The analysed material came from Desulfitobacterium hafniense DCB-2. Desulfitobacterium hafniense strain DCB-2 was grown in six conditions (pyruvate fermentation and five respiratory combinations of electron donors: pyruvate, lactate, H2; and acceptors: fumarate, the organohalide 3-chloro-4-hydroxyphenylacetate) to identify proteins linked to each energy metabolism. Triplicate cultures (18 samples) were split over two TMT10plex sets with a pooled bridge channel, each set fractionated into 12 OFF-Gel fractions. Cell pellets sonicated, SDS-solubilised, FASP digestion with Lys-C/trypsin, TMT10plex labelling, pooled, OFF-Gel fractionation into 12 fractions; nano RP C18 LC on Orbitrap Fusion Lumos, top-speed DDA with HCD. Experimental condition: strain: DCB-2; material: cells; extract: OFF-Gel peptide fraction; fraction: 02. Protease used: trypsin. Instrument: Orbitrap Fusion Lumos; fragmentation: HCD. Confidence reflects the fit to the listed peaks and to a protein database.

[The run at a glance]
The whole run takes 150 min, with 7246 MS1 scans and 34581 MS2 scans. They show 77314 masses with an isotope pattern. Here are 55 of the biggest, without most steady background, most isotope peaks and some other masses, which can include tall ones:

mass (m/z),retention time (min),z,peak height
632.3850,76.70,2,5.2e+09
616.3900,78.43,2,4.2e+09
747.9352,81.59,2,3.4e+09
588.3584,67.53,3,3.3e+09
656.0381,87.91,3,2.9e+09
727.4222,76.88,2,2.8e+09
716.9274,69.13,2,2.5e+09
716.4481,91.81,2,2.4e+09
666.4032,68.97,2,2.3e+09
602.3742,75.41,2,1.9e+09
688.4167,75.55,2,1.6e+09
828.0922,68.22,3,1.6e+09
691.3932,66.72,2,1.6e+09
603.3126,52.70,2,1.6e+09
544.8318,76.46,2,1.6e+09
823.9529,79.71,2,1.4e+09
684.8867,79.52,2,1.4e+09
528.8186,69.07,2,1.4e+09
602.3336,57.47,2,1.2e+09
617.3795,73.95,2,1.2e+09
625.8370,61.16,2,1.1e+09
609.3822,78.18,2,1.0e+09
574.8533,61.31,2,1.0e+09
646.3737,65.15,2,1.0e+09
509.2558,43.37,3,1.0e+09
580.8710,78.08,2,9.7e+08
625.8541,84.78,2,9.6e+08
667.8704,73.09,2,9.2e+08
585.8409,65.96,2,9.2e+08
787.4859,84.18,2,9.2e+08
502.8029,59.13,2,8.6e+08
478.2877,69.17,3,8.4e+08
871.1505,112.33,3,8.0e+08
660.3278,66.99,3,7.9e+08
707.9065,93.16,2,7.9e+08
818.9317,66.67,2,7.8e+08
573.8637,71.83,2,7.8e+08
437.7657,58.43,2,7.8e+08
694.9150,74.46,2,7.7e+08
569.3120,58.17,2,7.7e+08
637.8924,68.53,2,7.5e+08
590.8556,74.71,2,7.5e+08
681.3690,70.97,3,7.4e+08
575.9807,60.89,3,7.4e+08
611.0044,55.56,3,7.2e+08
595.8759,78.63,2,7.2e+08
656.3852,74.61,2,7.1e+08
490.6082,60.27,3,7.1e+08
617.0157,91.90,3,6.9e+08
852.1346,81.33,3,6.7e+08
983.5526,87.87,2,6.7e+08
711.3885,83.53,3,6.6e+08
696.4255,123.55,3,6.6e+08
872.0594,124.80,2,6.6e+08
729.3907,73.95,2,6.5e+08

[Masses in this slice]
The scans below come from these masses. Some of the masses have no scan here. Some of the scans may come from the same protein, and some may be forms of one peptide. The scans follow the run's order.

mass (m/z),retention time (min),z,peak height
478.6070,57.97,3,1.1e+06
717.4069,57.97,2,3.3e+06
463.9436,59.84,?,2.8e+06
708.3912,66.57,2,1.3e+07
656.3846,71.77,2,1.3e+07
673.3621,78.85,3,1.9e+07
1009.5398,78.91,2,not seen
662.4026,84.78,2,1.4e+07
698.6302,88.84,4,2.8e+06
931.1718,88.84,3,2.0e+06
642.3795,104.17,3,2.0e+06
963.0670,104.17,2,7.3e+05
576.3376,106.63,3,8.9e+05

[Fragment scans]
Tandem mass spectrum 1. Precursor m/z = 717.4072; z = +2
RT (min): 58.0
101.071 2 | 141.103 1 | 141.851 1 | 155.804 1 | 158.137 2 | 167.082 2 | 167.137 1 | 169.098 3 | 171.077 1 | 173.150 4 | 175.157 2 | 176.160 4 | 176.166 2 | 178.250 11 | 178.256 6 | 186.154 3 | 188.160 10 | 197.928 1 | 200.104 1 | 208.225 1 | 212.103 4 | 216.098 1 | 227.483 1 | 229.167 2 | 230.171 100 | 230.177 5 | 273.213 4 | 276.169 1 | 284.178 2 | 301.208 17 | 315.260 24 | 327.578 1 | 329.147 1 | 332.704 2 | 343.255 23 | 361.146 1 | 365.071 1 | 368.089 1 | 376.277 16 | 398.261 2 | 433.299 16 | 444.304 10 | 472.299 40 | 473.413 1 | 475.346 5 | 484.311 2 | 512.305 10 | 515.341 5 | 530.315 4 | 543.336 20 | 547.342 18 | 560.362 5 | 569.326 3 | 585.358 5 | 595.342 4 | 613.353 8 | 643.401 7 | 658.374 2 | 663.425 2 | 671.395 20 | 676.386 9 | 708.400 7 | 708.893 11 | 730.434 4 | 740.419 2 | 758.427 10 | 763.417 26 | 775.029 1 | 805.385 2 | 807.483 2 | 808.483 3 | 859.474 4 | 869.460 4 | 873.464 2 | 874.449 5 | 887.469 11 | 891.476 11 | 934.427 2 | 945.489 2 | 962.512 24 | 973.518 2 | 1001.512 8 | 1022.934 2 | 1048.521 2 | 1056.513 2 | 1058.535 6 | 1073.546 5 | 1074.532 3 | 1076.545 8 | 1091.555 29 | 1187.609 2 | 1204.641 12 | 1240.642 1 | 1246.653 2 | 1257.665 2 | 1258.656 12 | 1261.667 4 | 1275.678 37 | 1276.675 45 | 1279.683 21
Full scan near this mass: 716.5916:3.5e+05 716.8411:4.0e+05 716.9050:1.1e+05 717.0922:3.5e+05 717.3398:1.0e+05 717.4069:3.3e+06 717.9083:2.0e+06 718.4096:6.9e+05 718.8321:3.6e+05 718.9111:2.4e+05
Proposed sequence: [TMT6plex]-IEAQSENGK[TMT6plex]
Confidence: very strong, 99%
Source protein: DNA topoisomerase (ATP-hydrolyzing) (Dhaf_2677, B8FW91)
Peak assignments:
mz,ion
230.171,intact tag
472.299,b2
1091.555,y8
763.417,y5
962.512,y7
315.260,a1
343.255,b1
543.336,b3
671.395,b4
547.342,y3
376.277,y1
433.299,y2
891.476,y6
887.469,b6
708.893,parent-NH3++
444.304,a2
758.427,b5
676.386,y4
1001.512,b7
643.401,a4
708.400,parent-H2O++
1058.535,b8
1073.546,y8-H2O
515.341,a3
874.449,y6-NH3
869.460,b6-H2O
859.474,a6
730.434,a5
530.315,y3-NH3
1074.532,y8-NH3
973.518,a7
658.374,y4-H2O
873.464,y6-H2O
101.071,imm(Q)
945.489,y7-NH3
740.419,b5-H2O
216.098,QS internal
200.104,AQ internal
329.147,EAQ internal

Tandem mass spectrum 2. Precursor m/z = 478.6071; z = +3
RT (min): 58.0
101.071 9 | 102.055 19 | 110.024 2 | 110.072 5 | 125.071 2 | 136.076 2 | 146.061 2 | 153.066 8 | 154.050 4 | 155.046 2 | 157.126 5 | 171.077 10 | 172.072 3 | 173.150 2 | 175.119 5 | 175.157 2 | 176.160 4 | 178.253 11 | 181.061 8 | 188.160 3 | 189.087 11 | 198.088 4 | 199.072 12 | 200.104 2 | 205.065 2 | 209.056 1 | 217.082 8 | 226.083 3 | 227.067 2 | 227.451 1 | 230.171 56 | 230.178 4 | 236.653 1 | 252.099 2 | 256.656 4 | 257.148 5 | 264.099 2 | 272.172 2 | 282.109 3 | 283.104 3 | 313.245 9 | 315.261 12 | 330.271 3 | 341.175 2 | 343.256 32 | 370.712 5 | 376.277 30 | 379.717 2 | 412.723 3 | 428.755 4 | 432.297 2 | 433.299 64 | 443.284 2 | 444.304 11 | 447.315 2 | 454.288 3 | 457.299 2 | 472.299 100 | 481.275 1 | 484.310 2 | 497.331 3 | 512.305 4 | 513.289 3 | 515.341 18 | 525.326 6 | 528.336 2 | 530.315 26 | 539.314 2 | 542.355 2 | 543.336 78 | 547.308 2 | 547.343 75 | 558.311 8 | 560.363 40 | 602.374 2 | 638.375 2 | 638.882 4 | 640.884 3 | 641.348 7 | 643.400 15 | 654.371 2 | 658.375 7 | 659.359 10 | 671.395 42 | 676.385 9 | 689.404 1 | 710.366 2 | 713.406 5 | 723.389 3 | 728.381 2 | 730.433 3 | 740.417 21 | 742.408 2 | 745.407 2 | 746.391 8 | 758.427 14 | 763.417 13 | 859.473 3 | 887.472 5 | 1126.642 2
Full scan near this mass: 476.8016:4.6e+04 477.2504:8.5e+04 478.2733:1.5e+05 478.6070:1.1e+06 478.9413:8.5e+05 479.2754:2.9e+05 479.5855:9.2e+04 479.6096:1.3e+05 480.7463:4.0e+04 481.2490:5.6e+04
The same neutral mass as scan 1, in a different charge state and at about the same time. Recurring here: that scan's b4, b5, b6, y1, y2, y3, y4 and y5.
Proposed sequence: [TMT6plex]-IEAQSENGK[TMT6plex]
Confidence: very strong, 99%
Source protein: DNA topoisomerase (ATP-hydrolyzing) (Dhaf_2677, B8FW91)
Peak assignments:
mz,ion
472.299,b2
543.336,b3
547.343,y3
433.299,y2
230.171,intact tag
671.395,b4
343.256,b1
376.277,y1
530.315,y3-NH3
740.417,b5-H2O
102.055,imm(E)
515.341,a3
643.400,a4
758.427,b5
763.417,y5
315.261,a1
199.072,SE-H2O internal
444.304,a2
189.087,SE-CO internal
659.359,y4-NH3
676.385,y4
101.071,imm(Q)
217.082,SE internal
746.391,y5-NH3
658.375,y4-H2O
525.326,b3-H2O
887.472,b6
859.473,a6
730.433,a5
454.288,b2-H2O
172.072,NG internal
200.104,AQ internal
654.371,b4-NH3
745.407,y5-H2O

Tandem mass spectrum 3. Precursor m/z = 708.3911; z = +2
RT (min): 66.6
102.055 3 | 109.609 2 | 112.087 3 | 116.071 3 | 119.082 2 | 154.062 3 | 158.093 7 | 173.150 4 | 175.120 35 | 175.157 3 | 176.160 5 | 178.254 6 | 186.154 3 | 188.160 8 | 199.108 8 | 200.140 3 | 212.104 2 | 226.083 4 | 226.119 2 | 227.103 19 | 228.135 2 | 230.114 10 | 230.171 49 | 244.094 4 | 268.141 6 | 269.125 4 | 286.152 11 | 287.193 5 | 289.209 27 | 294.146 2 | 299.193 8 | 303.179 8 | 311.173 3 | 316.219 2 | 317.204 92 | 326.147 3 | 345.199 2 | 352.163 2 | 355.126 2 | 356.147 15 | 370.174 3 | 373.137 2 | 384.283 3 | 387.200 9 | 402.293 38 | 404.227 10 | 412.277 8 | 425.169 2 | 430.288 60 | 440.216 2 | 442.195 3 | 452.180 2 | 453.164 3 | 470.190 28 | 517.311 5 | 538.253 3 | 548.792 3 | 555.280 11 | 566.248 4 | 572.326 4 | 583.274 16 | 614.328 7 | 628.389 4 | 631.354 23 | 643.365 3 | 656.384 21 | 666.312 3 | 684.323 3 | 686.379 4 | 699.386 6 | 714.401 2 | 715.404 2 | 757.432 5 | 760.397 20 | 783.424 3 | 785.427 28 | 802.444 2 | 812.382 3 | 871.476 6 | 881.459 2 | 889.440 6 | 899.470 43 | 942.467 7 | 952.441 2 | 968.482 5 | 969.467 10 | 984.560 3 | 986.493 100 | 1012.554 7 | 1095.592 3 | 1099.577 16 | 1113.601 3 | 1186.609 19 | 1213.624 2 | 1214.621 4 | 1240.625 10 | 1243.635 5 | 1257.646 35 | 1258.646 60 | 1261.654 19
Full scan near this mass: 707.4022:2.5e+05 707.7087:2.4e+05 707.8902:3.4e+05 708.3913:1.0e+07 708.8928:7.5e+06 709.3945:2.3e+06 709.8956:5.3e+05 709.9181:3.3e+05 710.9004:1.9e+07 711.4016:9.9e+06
Proposed sequence: [TMT6plex]-SIPEENITQR
Confidence: very strong, 99%
Source protein: DNA topoisomerase (ATP-hydrolyzing) (Dhaf_2677, B8FW91)
Peak assignments:
mz,ion
986.493,y8
317.204,b1
430.288,b2
230.171,intact tag
899.470,b6
402.293,a2
175.120,y1
470.190,PEEN internal
785.427,b5
289.209,a1
631.354,y5
656.384,b4
760.397,y6
227.103,PE internal
1099.577,y9
583.274,PEENI internal
356.147,PEE internal
286.152,y2-NH3
404.227,y3
969.467,y8-NH3
230.114,TQ internal
387.200,y3-NH3
412.277,b2-H2O
303.179,y2
199.108,PE-CO internal
614.328,y5-NH3
1012.554,b7
158.093,y1-NH3
871.476,a6
699.386,parent-H2O++
889.440,y7
517.311,y4
757.432,a5
968.482,y8-H2O
244.094,EN internal
628.389,a4
226.083,EN-H2O internal
984.560,a7
1113.601,b8
1095.592,b8-H2O
200.140,NI-CO internal
684.323,PEENIT internal
102.055,imm(E)
112.087,imm(R-NH3)
355.126,EEN-H2O internal
373.137,EEN internal
228.135,NI internal
212.104,TQ-H2O internal
881.459,b6-H2O

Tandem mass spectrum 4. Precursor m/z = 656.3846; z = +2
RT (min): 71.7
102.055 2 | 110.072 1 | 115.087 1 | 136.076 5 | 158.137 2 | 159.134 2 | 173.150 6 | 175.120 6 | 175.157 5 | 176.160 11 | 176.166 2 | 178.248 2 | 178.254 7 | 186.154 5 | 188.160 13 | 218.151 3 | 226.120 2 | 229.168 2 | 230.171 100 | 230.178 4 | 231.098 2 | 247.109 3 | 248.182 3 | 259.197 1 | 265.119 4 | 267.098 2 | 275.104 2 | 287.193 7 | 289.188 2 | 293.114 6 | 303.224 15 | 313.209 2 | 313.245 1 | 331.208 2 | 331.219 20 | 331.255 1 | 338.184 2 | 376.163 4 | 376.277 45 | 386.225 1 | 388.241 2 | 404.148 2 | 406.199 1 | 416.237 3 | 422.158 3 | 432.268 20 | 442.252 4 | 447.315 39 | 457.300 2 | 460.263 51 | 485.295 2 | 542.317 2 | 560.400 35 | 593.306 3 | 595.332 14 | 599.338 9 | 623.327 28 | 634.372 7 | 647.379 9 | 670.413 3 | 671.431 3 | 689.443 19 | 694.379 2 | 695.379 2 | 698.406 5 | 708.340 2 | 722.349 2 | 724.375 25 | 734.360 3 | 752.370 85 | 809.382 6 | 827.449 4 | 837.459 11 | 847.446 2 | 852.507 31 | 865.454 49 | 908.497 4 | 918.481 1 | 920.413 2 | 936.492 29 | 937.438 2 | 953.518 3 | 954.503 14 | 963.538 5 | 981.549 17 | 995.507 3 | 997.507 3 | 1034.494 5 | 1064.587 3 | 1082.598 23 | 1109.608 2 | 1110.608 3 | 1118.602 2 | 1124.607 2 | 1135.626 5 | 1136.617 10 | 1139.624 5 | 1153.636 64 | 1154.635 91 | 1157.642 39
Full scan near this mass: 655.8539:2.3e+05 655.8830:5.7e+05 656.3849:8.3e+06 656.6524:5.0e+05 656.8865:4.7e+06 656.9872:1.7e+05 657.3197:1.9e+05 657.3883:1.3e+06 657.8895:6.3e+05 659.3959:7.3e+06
Proposed sequence: [TMT6plex]-TEYELAK[TMT6plex]
Confidence: very strong, 99%
Source protein: DNA topoisomerase (ATP-hydrolyzing) (Dhaf_2677, B8FW91)
Peak assignments:
mz,ion
230.171,intact tag
752.370,b4
460.263,b2
865.454,b5
376.277,y1
447.315,y2
560.400,y3
852.507,y5
936.492,b6
623.327,b3
724.375,a4
331.219,b1
432.268,a2
689.443,y4
981.549,y6
303.224,a1
595.332,a3
837.459,a5
647.379,parent-H2O++
293.114,EY internal
963.538,y6-H2O
136.076,imm(Y)
265.119,EY-CO internal
442.252,b2-H2O
908.497,a6
734.360,b4-H2O
671.431,y4-H2O
422.158,EYE internal
404.148,EYE-H2O internal
102.055,imm(E)
275.104,EY-H2O internal
847.446,b5-H2O
918.481,b6-H2O
406.199,YEL internal

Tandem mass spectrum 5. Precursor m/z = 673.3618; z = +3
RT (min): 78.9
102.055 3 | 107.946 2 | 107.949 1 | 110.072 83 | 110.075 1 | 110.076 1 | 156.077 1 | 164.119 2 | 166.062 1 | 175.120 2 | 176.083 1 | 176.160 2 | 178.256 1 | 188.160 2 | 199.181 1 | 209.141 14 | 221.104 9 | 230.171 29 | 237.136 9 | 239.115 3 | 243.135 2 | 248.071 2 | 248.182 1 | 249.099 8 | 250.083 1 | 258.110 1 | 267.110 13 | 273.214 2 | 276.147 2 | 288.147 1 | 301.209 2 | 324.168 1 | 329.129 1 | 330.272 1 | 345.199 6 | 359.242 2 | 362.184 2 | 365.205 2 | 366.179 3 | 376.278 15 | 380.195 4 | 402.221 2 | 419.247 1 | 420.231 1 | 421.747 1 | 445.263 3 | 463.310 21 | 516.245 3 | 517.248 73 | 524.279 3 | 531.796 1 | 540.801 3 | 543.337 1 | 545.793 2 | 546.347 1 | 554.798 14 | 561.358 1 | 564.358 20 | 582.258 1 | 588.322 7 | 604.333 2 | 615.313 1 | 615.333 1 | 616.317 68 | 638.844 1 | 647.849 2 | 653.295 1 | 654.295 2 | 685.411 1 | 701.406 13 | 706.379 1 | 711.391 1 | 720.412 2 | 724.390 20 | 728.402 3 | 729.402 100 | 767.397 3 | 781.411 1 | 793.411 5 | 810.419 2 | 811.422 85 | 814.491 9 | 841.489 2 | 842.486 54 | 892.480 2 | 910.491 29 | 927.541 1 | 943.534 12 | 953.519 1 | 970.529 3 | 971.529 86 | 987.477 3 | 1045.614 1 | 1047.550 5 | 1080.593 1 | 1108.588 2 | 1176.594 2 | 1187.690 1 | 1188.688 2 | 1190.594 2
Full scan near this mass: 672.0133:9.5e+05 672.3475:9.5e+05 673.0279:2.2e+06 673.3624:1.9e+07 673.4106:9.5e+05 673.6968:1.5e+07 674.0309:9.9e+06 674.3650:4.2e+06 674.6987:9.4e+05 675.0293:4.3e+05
Proposed sequence: [TMT6plex]-DGDVLLEHVSC[Carbamidomethyl]TSK[TMT6plex]
Confidence: very strong, 99%
Source protein: DNA topoisomerase (ATP-hydrolyzing) (Dhaf_2677, B8FW91)
Peak assignments:
mz,ion
729.402,b5
971.529,b7
811.422,y5
110.072,imm(H)
517.248,b3
616.317,b4
842.486,b6
230.171,intact tag
910.491,y6
463.310,y2
564.358,y3
724.390,y4
376.278,y1
554.798,b8++
209.141,HV-CO internal
701.406,a5
267.110,EH internal
943.534,a7
237.136,HV internal
814.491,a6
249.099,EH-H2O internal
588.322,a4
345.199,b1
1047.550,y7
793.411,y5-H2O
380.195,LEH internal
102.055,imm(E)
239.115,EH-CO internal
366.179,EHV internal
524.279,y7++
1176.594,y8
243.135,LE internal
892.480,y6-H2O
1108.588,b8
402.221,b2
248.071,SC[Carbamidomethyl] internal
604.333,b9++
647.849,b10++
545.793,b8-H2O++
362.184,LEH-H2O internal
711.391,b5-H2O
706.379,y4-H2O
638.844,b10-H2O++
324.168,HVS internal
1080.593,a8
546.347,y3-H2O
953.519,b7-H2O

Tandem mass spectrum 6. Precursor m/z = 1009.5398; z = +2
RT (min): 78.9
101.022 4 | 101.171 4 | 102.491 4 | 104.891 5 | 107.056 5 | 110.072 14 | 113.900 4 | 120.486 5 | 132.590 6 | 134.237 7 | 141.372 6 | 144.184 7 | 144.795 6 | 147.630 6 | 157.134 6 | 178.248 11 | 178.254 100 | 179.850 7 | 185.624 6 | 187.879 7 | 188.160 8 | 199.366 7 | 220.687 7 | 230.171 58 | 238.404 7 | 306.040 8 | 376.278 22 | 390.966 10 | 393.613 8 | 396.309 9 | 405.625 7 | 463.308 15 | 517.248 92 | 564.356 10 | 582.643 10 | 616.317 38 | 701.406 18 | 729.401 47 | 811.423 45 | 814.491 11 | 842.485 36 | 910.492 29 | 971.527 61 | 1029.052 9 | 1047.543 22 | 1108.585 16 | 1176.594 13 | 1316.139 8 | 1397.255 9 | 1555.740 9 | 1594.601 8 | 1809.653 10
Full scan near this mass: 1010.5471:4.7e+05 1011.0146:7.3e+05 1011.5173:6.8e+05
Same neutral mass as scan 5, in a different charge state and at about the same time. Shared peaks include scan 5's b8, y1, y2, y3, y5, y6, y7 and y8.
Proposed sequence: [TMT6plex]-DGDVLLEHVSC[Carbamidomethyl]TSK[TMT6plex]
Confidence: very strong, 99%
Source protein: DNA topoisomerase (ATP-hydrolyzing) (Dhaf_2677, B8FW91)
Peak assignments:
mz,ion
517.248,b3
971.527,b7
230.171,intact tag
729.401,b5
811.423,y5
616.317,b4
842.485,b6
910.492,y6
376.278,y1
1047.543,y7
701.406,a5
1108.585,b8
463.308,y2
110.072,imm(H)
1176.594,y8
814.491,a6
564.356,y3

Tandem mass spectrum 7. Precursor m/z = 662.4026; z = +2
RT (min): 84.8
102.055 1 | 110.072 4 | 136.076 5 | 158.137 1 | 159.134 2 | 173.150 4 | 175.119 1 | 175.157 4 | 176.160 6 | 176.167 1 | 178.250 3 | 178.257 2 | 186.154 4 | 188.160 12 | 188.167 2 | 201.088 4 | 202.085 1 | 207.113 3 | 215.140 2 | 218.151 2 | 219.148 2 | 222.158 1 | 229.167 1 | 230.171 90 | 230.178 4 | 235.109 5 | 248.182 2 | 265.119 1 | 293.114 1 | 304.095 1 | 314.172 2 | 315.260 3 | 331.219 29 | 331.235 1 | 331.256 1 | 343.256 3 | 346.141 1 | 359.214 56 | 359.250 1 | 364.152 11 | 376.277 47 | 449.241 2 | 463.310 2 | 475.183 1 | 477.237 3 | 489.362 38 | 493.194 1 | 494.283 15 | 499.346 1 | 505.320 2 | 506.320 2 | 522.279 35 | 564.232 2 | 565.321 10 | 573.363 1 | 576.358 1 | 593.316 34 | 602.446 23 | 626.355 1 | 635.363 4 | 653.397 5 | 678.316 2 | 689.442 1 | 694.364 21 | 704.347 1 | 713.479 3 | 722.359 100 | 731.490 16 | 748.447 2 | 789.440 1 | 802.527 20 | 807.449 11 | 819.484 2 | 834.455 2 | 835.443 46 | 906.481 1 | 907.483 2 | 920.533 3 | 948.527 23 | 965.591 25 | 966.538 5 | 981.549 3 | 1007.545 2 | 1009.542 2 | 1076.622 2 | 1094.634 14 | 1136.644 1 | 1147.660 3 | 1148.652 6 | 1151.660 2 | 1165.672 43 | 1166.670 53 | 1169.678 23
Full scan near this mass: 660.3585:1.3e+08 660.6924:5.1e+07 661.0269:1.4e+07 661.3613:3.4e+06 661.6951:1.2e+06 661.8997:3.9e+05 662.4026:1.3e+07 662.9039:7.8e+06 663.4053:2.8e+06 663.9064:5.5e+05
Proposed sequence: [TMT6plex]-EYAEILK[TMT6plex]
Confidence: strong, 90%
Source protein: DNA topoisomerase (ATP-hydrolyzing) (Dhaf_2677, B8FW91)
Peak assignments:
mz,ion
722.359,b4
230.171,intact tag
359.214,b1
376.277,y1
835.443,b5
489.362,y2
522.279,b2
593.316,b3
331.219,a1
965.591,y6
602.446,y3
948.527,b6
694.364,a4
802.527,y5
731.490,y4
494.283,a2
807.449,a5
364.152,YAE internal
565.321,a3
136.076,imm(Y)
235.109,YA internal
653.397,parent-H2O++
201.088,AE internal
207.113,YA-CO internal
477.237,YAEI internal
920.533,a6
713.479,y4-H2O
314.172,AEI internal
359.250,y1-NH3
704.347,b4-H2O
102.055,imm(E)
346.141,YAE-H2O internal

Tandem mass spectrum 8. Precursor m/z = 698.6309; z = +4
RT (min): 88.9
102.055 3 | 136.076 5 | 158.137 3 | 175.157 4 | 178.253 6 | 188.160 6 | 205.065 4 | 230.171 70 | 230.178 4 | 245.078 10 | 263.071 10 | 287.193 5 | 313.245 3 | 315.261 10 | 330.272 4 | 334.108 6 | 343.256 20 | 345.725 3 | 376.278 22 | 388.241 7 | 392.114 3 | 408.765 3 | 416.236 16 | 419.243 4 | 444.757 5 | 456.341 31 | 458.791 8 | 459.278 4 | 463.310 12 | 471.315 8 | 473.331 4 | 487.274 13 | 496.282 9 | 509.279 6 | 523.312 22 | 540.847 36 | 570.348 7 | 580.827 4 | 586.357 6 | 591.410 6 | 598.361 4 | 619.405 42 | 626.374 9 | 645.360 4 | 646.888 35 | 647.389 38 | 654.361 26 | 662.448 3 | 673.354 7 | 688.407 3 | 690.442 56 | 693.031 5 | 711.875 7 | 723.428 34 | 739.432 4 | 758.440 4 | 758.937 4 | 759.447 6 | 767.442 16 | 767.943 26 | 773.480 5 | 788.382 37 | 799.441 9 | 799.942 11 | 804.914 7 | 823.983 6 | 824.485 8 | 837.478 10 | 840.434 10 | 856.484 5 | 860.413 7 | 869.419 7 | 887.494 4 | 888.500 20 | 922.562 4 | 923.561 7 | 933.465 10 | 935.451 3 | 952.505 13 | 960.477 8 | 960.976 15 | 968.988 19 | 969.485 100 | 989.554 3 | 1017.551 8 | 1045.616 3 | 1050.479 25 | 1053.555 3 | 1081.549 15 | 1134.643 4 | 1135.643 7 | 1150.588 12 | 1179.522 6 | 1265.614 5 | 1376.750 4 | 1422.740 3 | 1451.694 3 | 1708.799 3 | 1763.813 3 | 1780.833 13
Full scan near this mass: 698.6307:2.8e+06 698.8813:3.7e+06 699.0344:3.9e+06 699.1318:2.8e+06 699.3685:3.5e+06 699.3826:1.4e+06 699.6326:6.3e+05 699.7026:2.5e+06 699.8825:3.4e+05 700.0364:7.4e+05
Proposed sequence: [TMT6plex]-IIYAM[Oxidation]DELGM[Oxidation]TPDK[TMT6plex]PYSK[TMT6plex]
Confidence: very strong, 99%
Source protein: DNA topoisomerase (ATP-hydrolyzing) (Dhaf_2677, B8FW91)
Peak assignments:
mz,ion
230.171,intact tag
690.442,b4
619.405,b3
647.389,y7++ M+1
540.847,y5++
646.888,y7++
723.428,y4
456.341,b2
767.943,y10-CH4SO++ M+1
376.278,y1
343.256,b1
767.442,y10-CH4SO++
1081.549,b7
952.505,b6
463.310,y2
799.942,y10++ M+1
837.478,b5
315.261,a1
626.374,y3
799.441,y10++
1017.551,b7-CH4SO
570.348,PDK[TMT6plex] internal
591.410,a3
334.108,AM[Oxidation]D internal
136.076,imm(Y)
773.480,b5-CH4SO
598.361,y6++
662.448,a4
102.055,imm(E)
688.407,y8-H2O++
1053.555,a7
392.114,M[Oxidation]DE internal

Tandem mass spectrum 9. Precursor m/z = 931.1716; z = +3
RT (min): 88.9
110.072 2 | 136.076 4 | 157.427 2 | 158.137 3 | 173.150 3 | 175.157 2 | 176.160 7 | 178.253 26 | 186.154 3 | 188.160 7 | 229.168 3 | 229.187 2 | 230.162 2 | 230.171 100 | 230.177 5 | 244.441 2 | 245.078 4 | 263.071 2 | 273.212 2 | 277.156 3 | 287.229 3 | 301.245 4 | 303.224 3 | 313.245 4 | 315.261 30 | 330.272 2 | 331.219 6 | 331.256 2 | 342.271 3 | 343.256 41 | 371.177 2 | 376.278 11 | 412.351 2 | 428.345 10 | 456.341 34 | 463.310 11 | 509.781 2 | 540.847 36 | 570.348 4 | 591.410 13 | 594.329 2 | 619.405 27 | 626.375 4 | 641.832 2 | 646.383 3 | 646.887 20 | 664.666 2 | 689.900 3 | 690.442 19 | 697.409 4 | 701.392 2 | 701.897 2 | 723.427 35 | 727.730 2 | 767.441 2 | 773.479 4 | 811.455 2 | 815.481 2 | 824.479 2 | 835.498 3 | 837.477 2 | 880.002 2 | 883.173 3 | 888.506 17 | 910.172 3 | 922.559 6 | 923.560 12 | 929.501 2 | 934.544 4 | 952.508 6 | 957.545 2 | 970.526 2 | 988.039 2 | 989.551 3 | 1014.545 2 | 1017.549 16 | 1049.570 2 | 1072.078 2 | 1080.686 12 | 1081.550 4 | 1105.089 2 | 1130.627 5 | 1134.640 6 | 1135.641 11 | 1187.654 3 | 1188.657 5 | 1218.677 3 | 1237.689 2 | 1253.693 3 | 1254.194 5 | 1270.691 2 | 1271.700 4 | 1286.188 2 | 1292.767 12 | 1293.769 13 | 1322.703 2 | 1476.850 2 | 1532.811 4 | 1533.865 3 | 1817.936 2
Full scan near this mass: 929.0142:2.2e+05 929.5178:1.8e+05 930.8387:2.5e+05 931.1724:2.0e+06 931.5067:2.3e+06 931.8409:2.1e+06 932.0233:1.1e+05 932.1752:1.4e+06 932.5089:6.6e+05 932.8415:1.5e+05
Same neutral mass as scan 8, at another charge and at about the same time. Shared peaks include that scan's b6, b7, y1, y2, y3, y4, y5++ and y7++.
Proposed sequence: [TMT6plex]-IIYAM[Oxidation]DELGM[Oxidation]TPDK[TMT6plex]PYSK[TMT6plex]
Confidence: very strong, 99%
Source protein: DNA topoisomerase (ATP-hydrolyzing) (Dhaf_2677, B8FW91)
Peak assignments:
mz,ion
230.171,intact tag
343.256,b1
540.847,y5++
723.427,y4
456.341,b2
315.261,a1
619.405,b3
646.887,y7++
690.442,b4
888.506,b6-CH4SO
1017.549,b7-CH4SO
1293.769,y7 M+1
591.410,a3
1080.686,y5
1292.767,y7
463.310,y2
376.278,y1
428.345,a2
952.508,b6
626.375,y3
245.078,DE internal
773.479,b5-CH4SO
570.348,PDK[TMT6plex] internal
136.076,imm(Y)
1081.550,b7
697.409,y8++
1533.865,y10-CH4SO
1187.654,b9-CH4SO
277.156,IY internal
837.477,b5
1476.850,y9-CH4SO
263.071,M[Oxidation]D internal

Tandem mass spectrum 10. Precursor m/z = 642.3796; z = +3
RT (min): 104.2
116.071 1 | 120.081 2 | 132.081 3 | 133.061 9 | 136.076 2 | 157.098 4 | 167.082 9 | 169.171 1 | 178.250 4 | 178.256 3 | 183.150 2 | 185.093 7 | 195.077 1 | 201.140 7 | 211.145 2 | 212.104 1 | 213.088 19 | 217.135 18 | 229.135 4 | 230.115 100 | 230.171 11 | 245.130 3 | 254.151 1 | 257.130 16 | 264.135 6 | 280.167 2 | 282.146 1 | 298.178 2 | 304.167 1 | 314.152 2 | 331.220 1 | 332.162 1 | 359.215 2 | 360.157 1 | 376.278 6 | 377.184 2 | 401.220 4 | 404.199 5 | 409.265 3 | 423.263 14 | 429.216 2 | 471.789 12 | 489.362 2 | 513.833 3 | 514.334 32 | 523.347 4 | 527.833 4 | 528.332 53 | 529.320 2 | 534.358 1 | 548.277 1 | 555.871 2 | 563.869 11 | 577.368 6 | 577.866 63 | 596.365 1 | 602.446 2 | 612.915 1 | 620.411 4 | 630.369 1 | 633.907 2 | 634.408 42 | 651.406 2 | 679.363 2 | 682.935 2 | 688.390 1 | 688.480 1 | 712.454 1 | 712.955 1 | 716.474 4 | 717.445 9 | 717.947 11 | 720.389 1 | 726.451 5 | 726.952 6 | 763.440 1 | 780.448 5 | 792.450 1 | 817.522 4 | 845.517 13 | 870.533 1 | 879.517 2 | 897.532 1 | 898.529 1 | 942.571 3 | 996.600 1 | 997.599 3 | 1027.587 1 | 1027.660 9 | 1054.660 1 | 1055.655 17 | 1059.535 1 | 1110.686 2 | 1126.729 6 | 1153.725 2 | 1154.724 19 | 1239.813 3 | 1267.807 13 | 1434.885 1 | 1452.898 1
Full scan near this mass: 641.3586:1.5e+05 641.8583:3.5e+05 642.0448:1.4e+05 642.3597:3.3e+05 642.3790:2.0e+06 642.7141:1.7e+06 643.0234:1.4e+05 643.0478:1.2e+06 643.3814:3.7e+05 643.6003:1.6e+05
Proposed sequence: [TMT6plex]-EK[TMT6plex]EPIVLPSPFPN
Confidence: very strong, 99%
Source protein: DNA topoisomerase (ATP-hydrolyzing) (Dhaf_2677, B8FW91)
Peak assignments:
mz,ion
230.115,y2
577.866,b6++
528.332,b5++
634.408,b7++
213.088,y2-NH3
1154.724,b6
217.135,PF-CO internal
1055.655,b5
423.263,b3++
845.517,b3
1267.807,b7
471.789,b4++
717.947,b9-H2O++ M+1
230.171,intact tag
1027.660,a5
133.061,y1
167.082,PS-H2O internal
717.445,b9-H2O++
185.093,PS internal
726.952,b9++ M+1
1126.729,a6
264.135,PSP-H2O internal
726.451,b9++
716.474,b2
157.098,PS-CO internal
817.522,a3
245.130,PF internal
942.571,b4
1239.813,a7
120.081,imm(F)
211.145,PI internal
314.152,SPF-H2O internal
359.215,b1
298.178,LPS internal
429.216,PSPF internal
280.167,LPS-H2O internal
377.184,y3
183.150,PI-CO internal
682.935,b8++
688.480,a2
332.162,SPF internal
212.104,y2-H2O
331.220,a1
282.146,PSP internal
360.157,y3-NH3

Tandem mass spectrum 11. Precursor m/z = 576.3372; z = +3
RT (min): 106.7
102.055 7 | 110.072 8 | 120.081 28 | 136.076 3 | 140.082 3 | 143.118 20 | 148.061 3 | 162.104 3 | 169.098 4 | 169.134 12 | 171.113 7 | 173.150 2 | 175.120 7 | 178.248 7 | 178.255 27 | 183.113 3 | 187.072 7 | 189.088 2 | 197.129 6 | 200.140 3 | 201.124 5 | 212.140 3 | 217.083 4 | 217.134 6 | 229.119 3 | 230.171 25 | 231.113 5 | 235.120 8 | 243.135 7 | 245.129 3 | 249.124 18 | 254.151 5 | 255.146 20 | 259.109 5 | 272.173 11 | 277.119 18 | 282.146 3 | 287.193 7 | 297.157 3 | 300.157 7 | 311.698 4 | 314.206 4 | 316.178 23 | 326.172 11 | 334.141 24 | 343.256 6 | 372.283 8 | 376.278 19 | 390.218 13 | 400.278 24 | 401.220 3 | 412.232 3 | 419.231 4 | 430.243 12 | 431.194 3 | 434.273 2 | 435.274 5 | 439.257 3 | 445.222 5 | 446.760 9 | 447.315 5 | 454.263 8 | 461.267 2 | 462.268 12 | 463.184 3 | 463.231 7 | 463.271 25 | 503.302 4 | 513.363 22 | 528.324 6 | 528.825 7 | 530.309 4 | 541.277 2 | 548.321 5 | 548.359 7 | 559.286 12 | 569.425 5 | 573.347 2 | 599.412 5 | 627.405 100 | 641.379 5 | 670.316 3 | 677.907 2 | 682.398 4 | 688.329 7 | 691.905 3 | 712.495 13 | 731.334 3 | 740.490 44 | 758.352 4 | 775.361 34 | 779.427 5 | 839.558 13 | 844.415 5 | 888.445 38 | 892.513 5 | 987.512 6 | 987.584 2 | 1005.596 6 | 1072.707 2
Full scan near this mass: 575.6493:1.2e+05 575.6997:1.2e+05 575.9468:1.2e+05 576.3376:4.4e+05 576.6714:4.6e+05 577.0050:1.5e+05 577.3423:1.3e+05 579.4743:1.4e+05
Proposed sequence: [TMT6plex]-GIINLVISEEGTPR
Confidence: very strong, 99%
Source protein: DNA topoisomerase (ATP-hydrolyzing) (Dhaf_2677, B8FW91)
Peak assignments:
mz,ion
627.405,b4
740.490,b5
888.445,y8
775.361,y7
230.171,intact tag
400.278,b2
513.363,b3
255.146,y2-NH3
839.558,b6
712.495,a5
559.286,y5
430.243,y4
272.173,y2
372.283,a2
688.329,y6
102.055,imm(E)
175.120,y1
287.193,b1
987.512,y9
599.412,a4
412.232,y4-H2O
670.316,y6-H2O
541.277,y5-H2O

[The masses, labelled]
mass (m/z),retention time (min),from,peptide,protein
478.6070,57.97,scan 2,[TMT6plex]-IEAQSENGK[TMT6plex],DNA topoisomerase (ATP-hydrolyzing) (B8FW91)
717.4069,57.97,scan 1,[TMT6plex]-IEAQSENGK[TMT6plex],DNA topoisomerase (ATP-hydrolyzing) (B8FW91)
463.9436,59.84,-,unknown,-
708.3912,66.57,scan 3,[TMT6plex]-SIPEENITQR,DNA topoisomerase (ATP-hydrolyzing) (B8FW91)
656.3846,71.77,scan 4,[TMT6plex]-TEYELAK[TMT6plex],DNA topoisomerase (ATP-hydrolyzing) (B8FW91)
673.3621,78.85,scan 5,[TMT6plex]-DGDVLLEHVSC[Carbamidomethyl]TSK[TMT6plex],DNA topoisomerase (ATP-hydrolyzing) (B8FW91)
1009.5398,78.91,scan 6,[TMT6plex]-DGDVLLEHVSC[Carbamidomethyl]TSK[TMT6plex],DNA topoisomerase (ATP-hydrolyzing) (B8FW91)
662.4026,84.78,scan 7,[TMT6plex]-EYAEILK[TMT6plex],DNA topoisomerase (ATP-hydrolyzing) (B8FW91)
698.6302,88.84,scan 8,[TMT6plex]-IIYAM[Oxidation]DELGM[Oxidation]TPDK[TMT6plex]PYSK[TMT6plex],DNA topoisomerase (ATP-hydrolyzing) (B8FW91)
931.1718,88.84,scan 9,[TMT6plex]-IIYAM[Oxidation]DELGM[Oxidation]TPDK[TMT6plex]PYSK[TMT6plex],DNA topoisomerase (ATP-hydrolyzing) (B8FW91)
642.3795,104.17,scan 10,[TMT6plex]-EK[TMT6plex]EPIVLPSPFPN,DNA topoisomerase (ATP-hydrolyzing) (B8FW91)
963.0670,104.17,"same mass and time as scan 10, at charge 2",[TMT6plex]-EK[TMT6plex]EPIVLPSPFPN,DNA topoisomerase (ATP-hydrolyzing) (B8FW91)
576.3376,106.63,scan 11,[TMT6plex]-GIINLVISEEGTPR,DNA topoisomerase (ATP-hydrolyzing) (B8FW91)

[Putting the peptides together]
- Scans 1, 2, 3, 4, 5, 6, 7, 8, 9, 10 and 11: 8 peptides of DNA topoisomerase (ATP-hydrolyzing) (Dhaf_2677, B8FW91). These scans cover residues 2-11, 48-65, 153-165, 276-284, 330-343, 366-372, 443-449 and 539-552 of its 808 residues.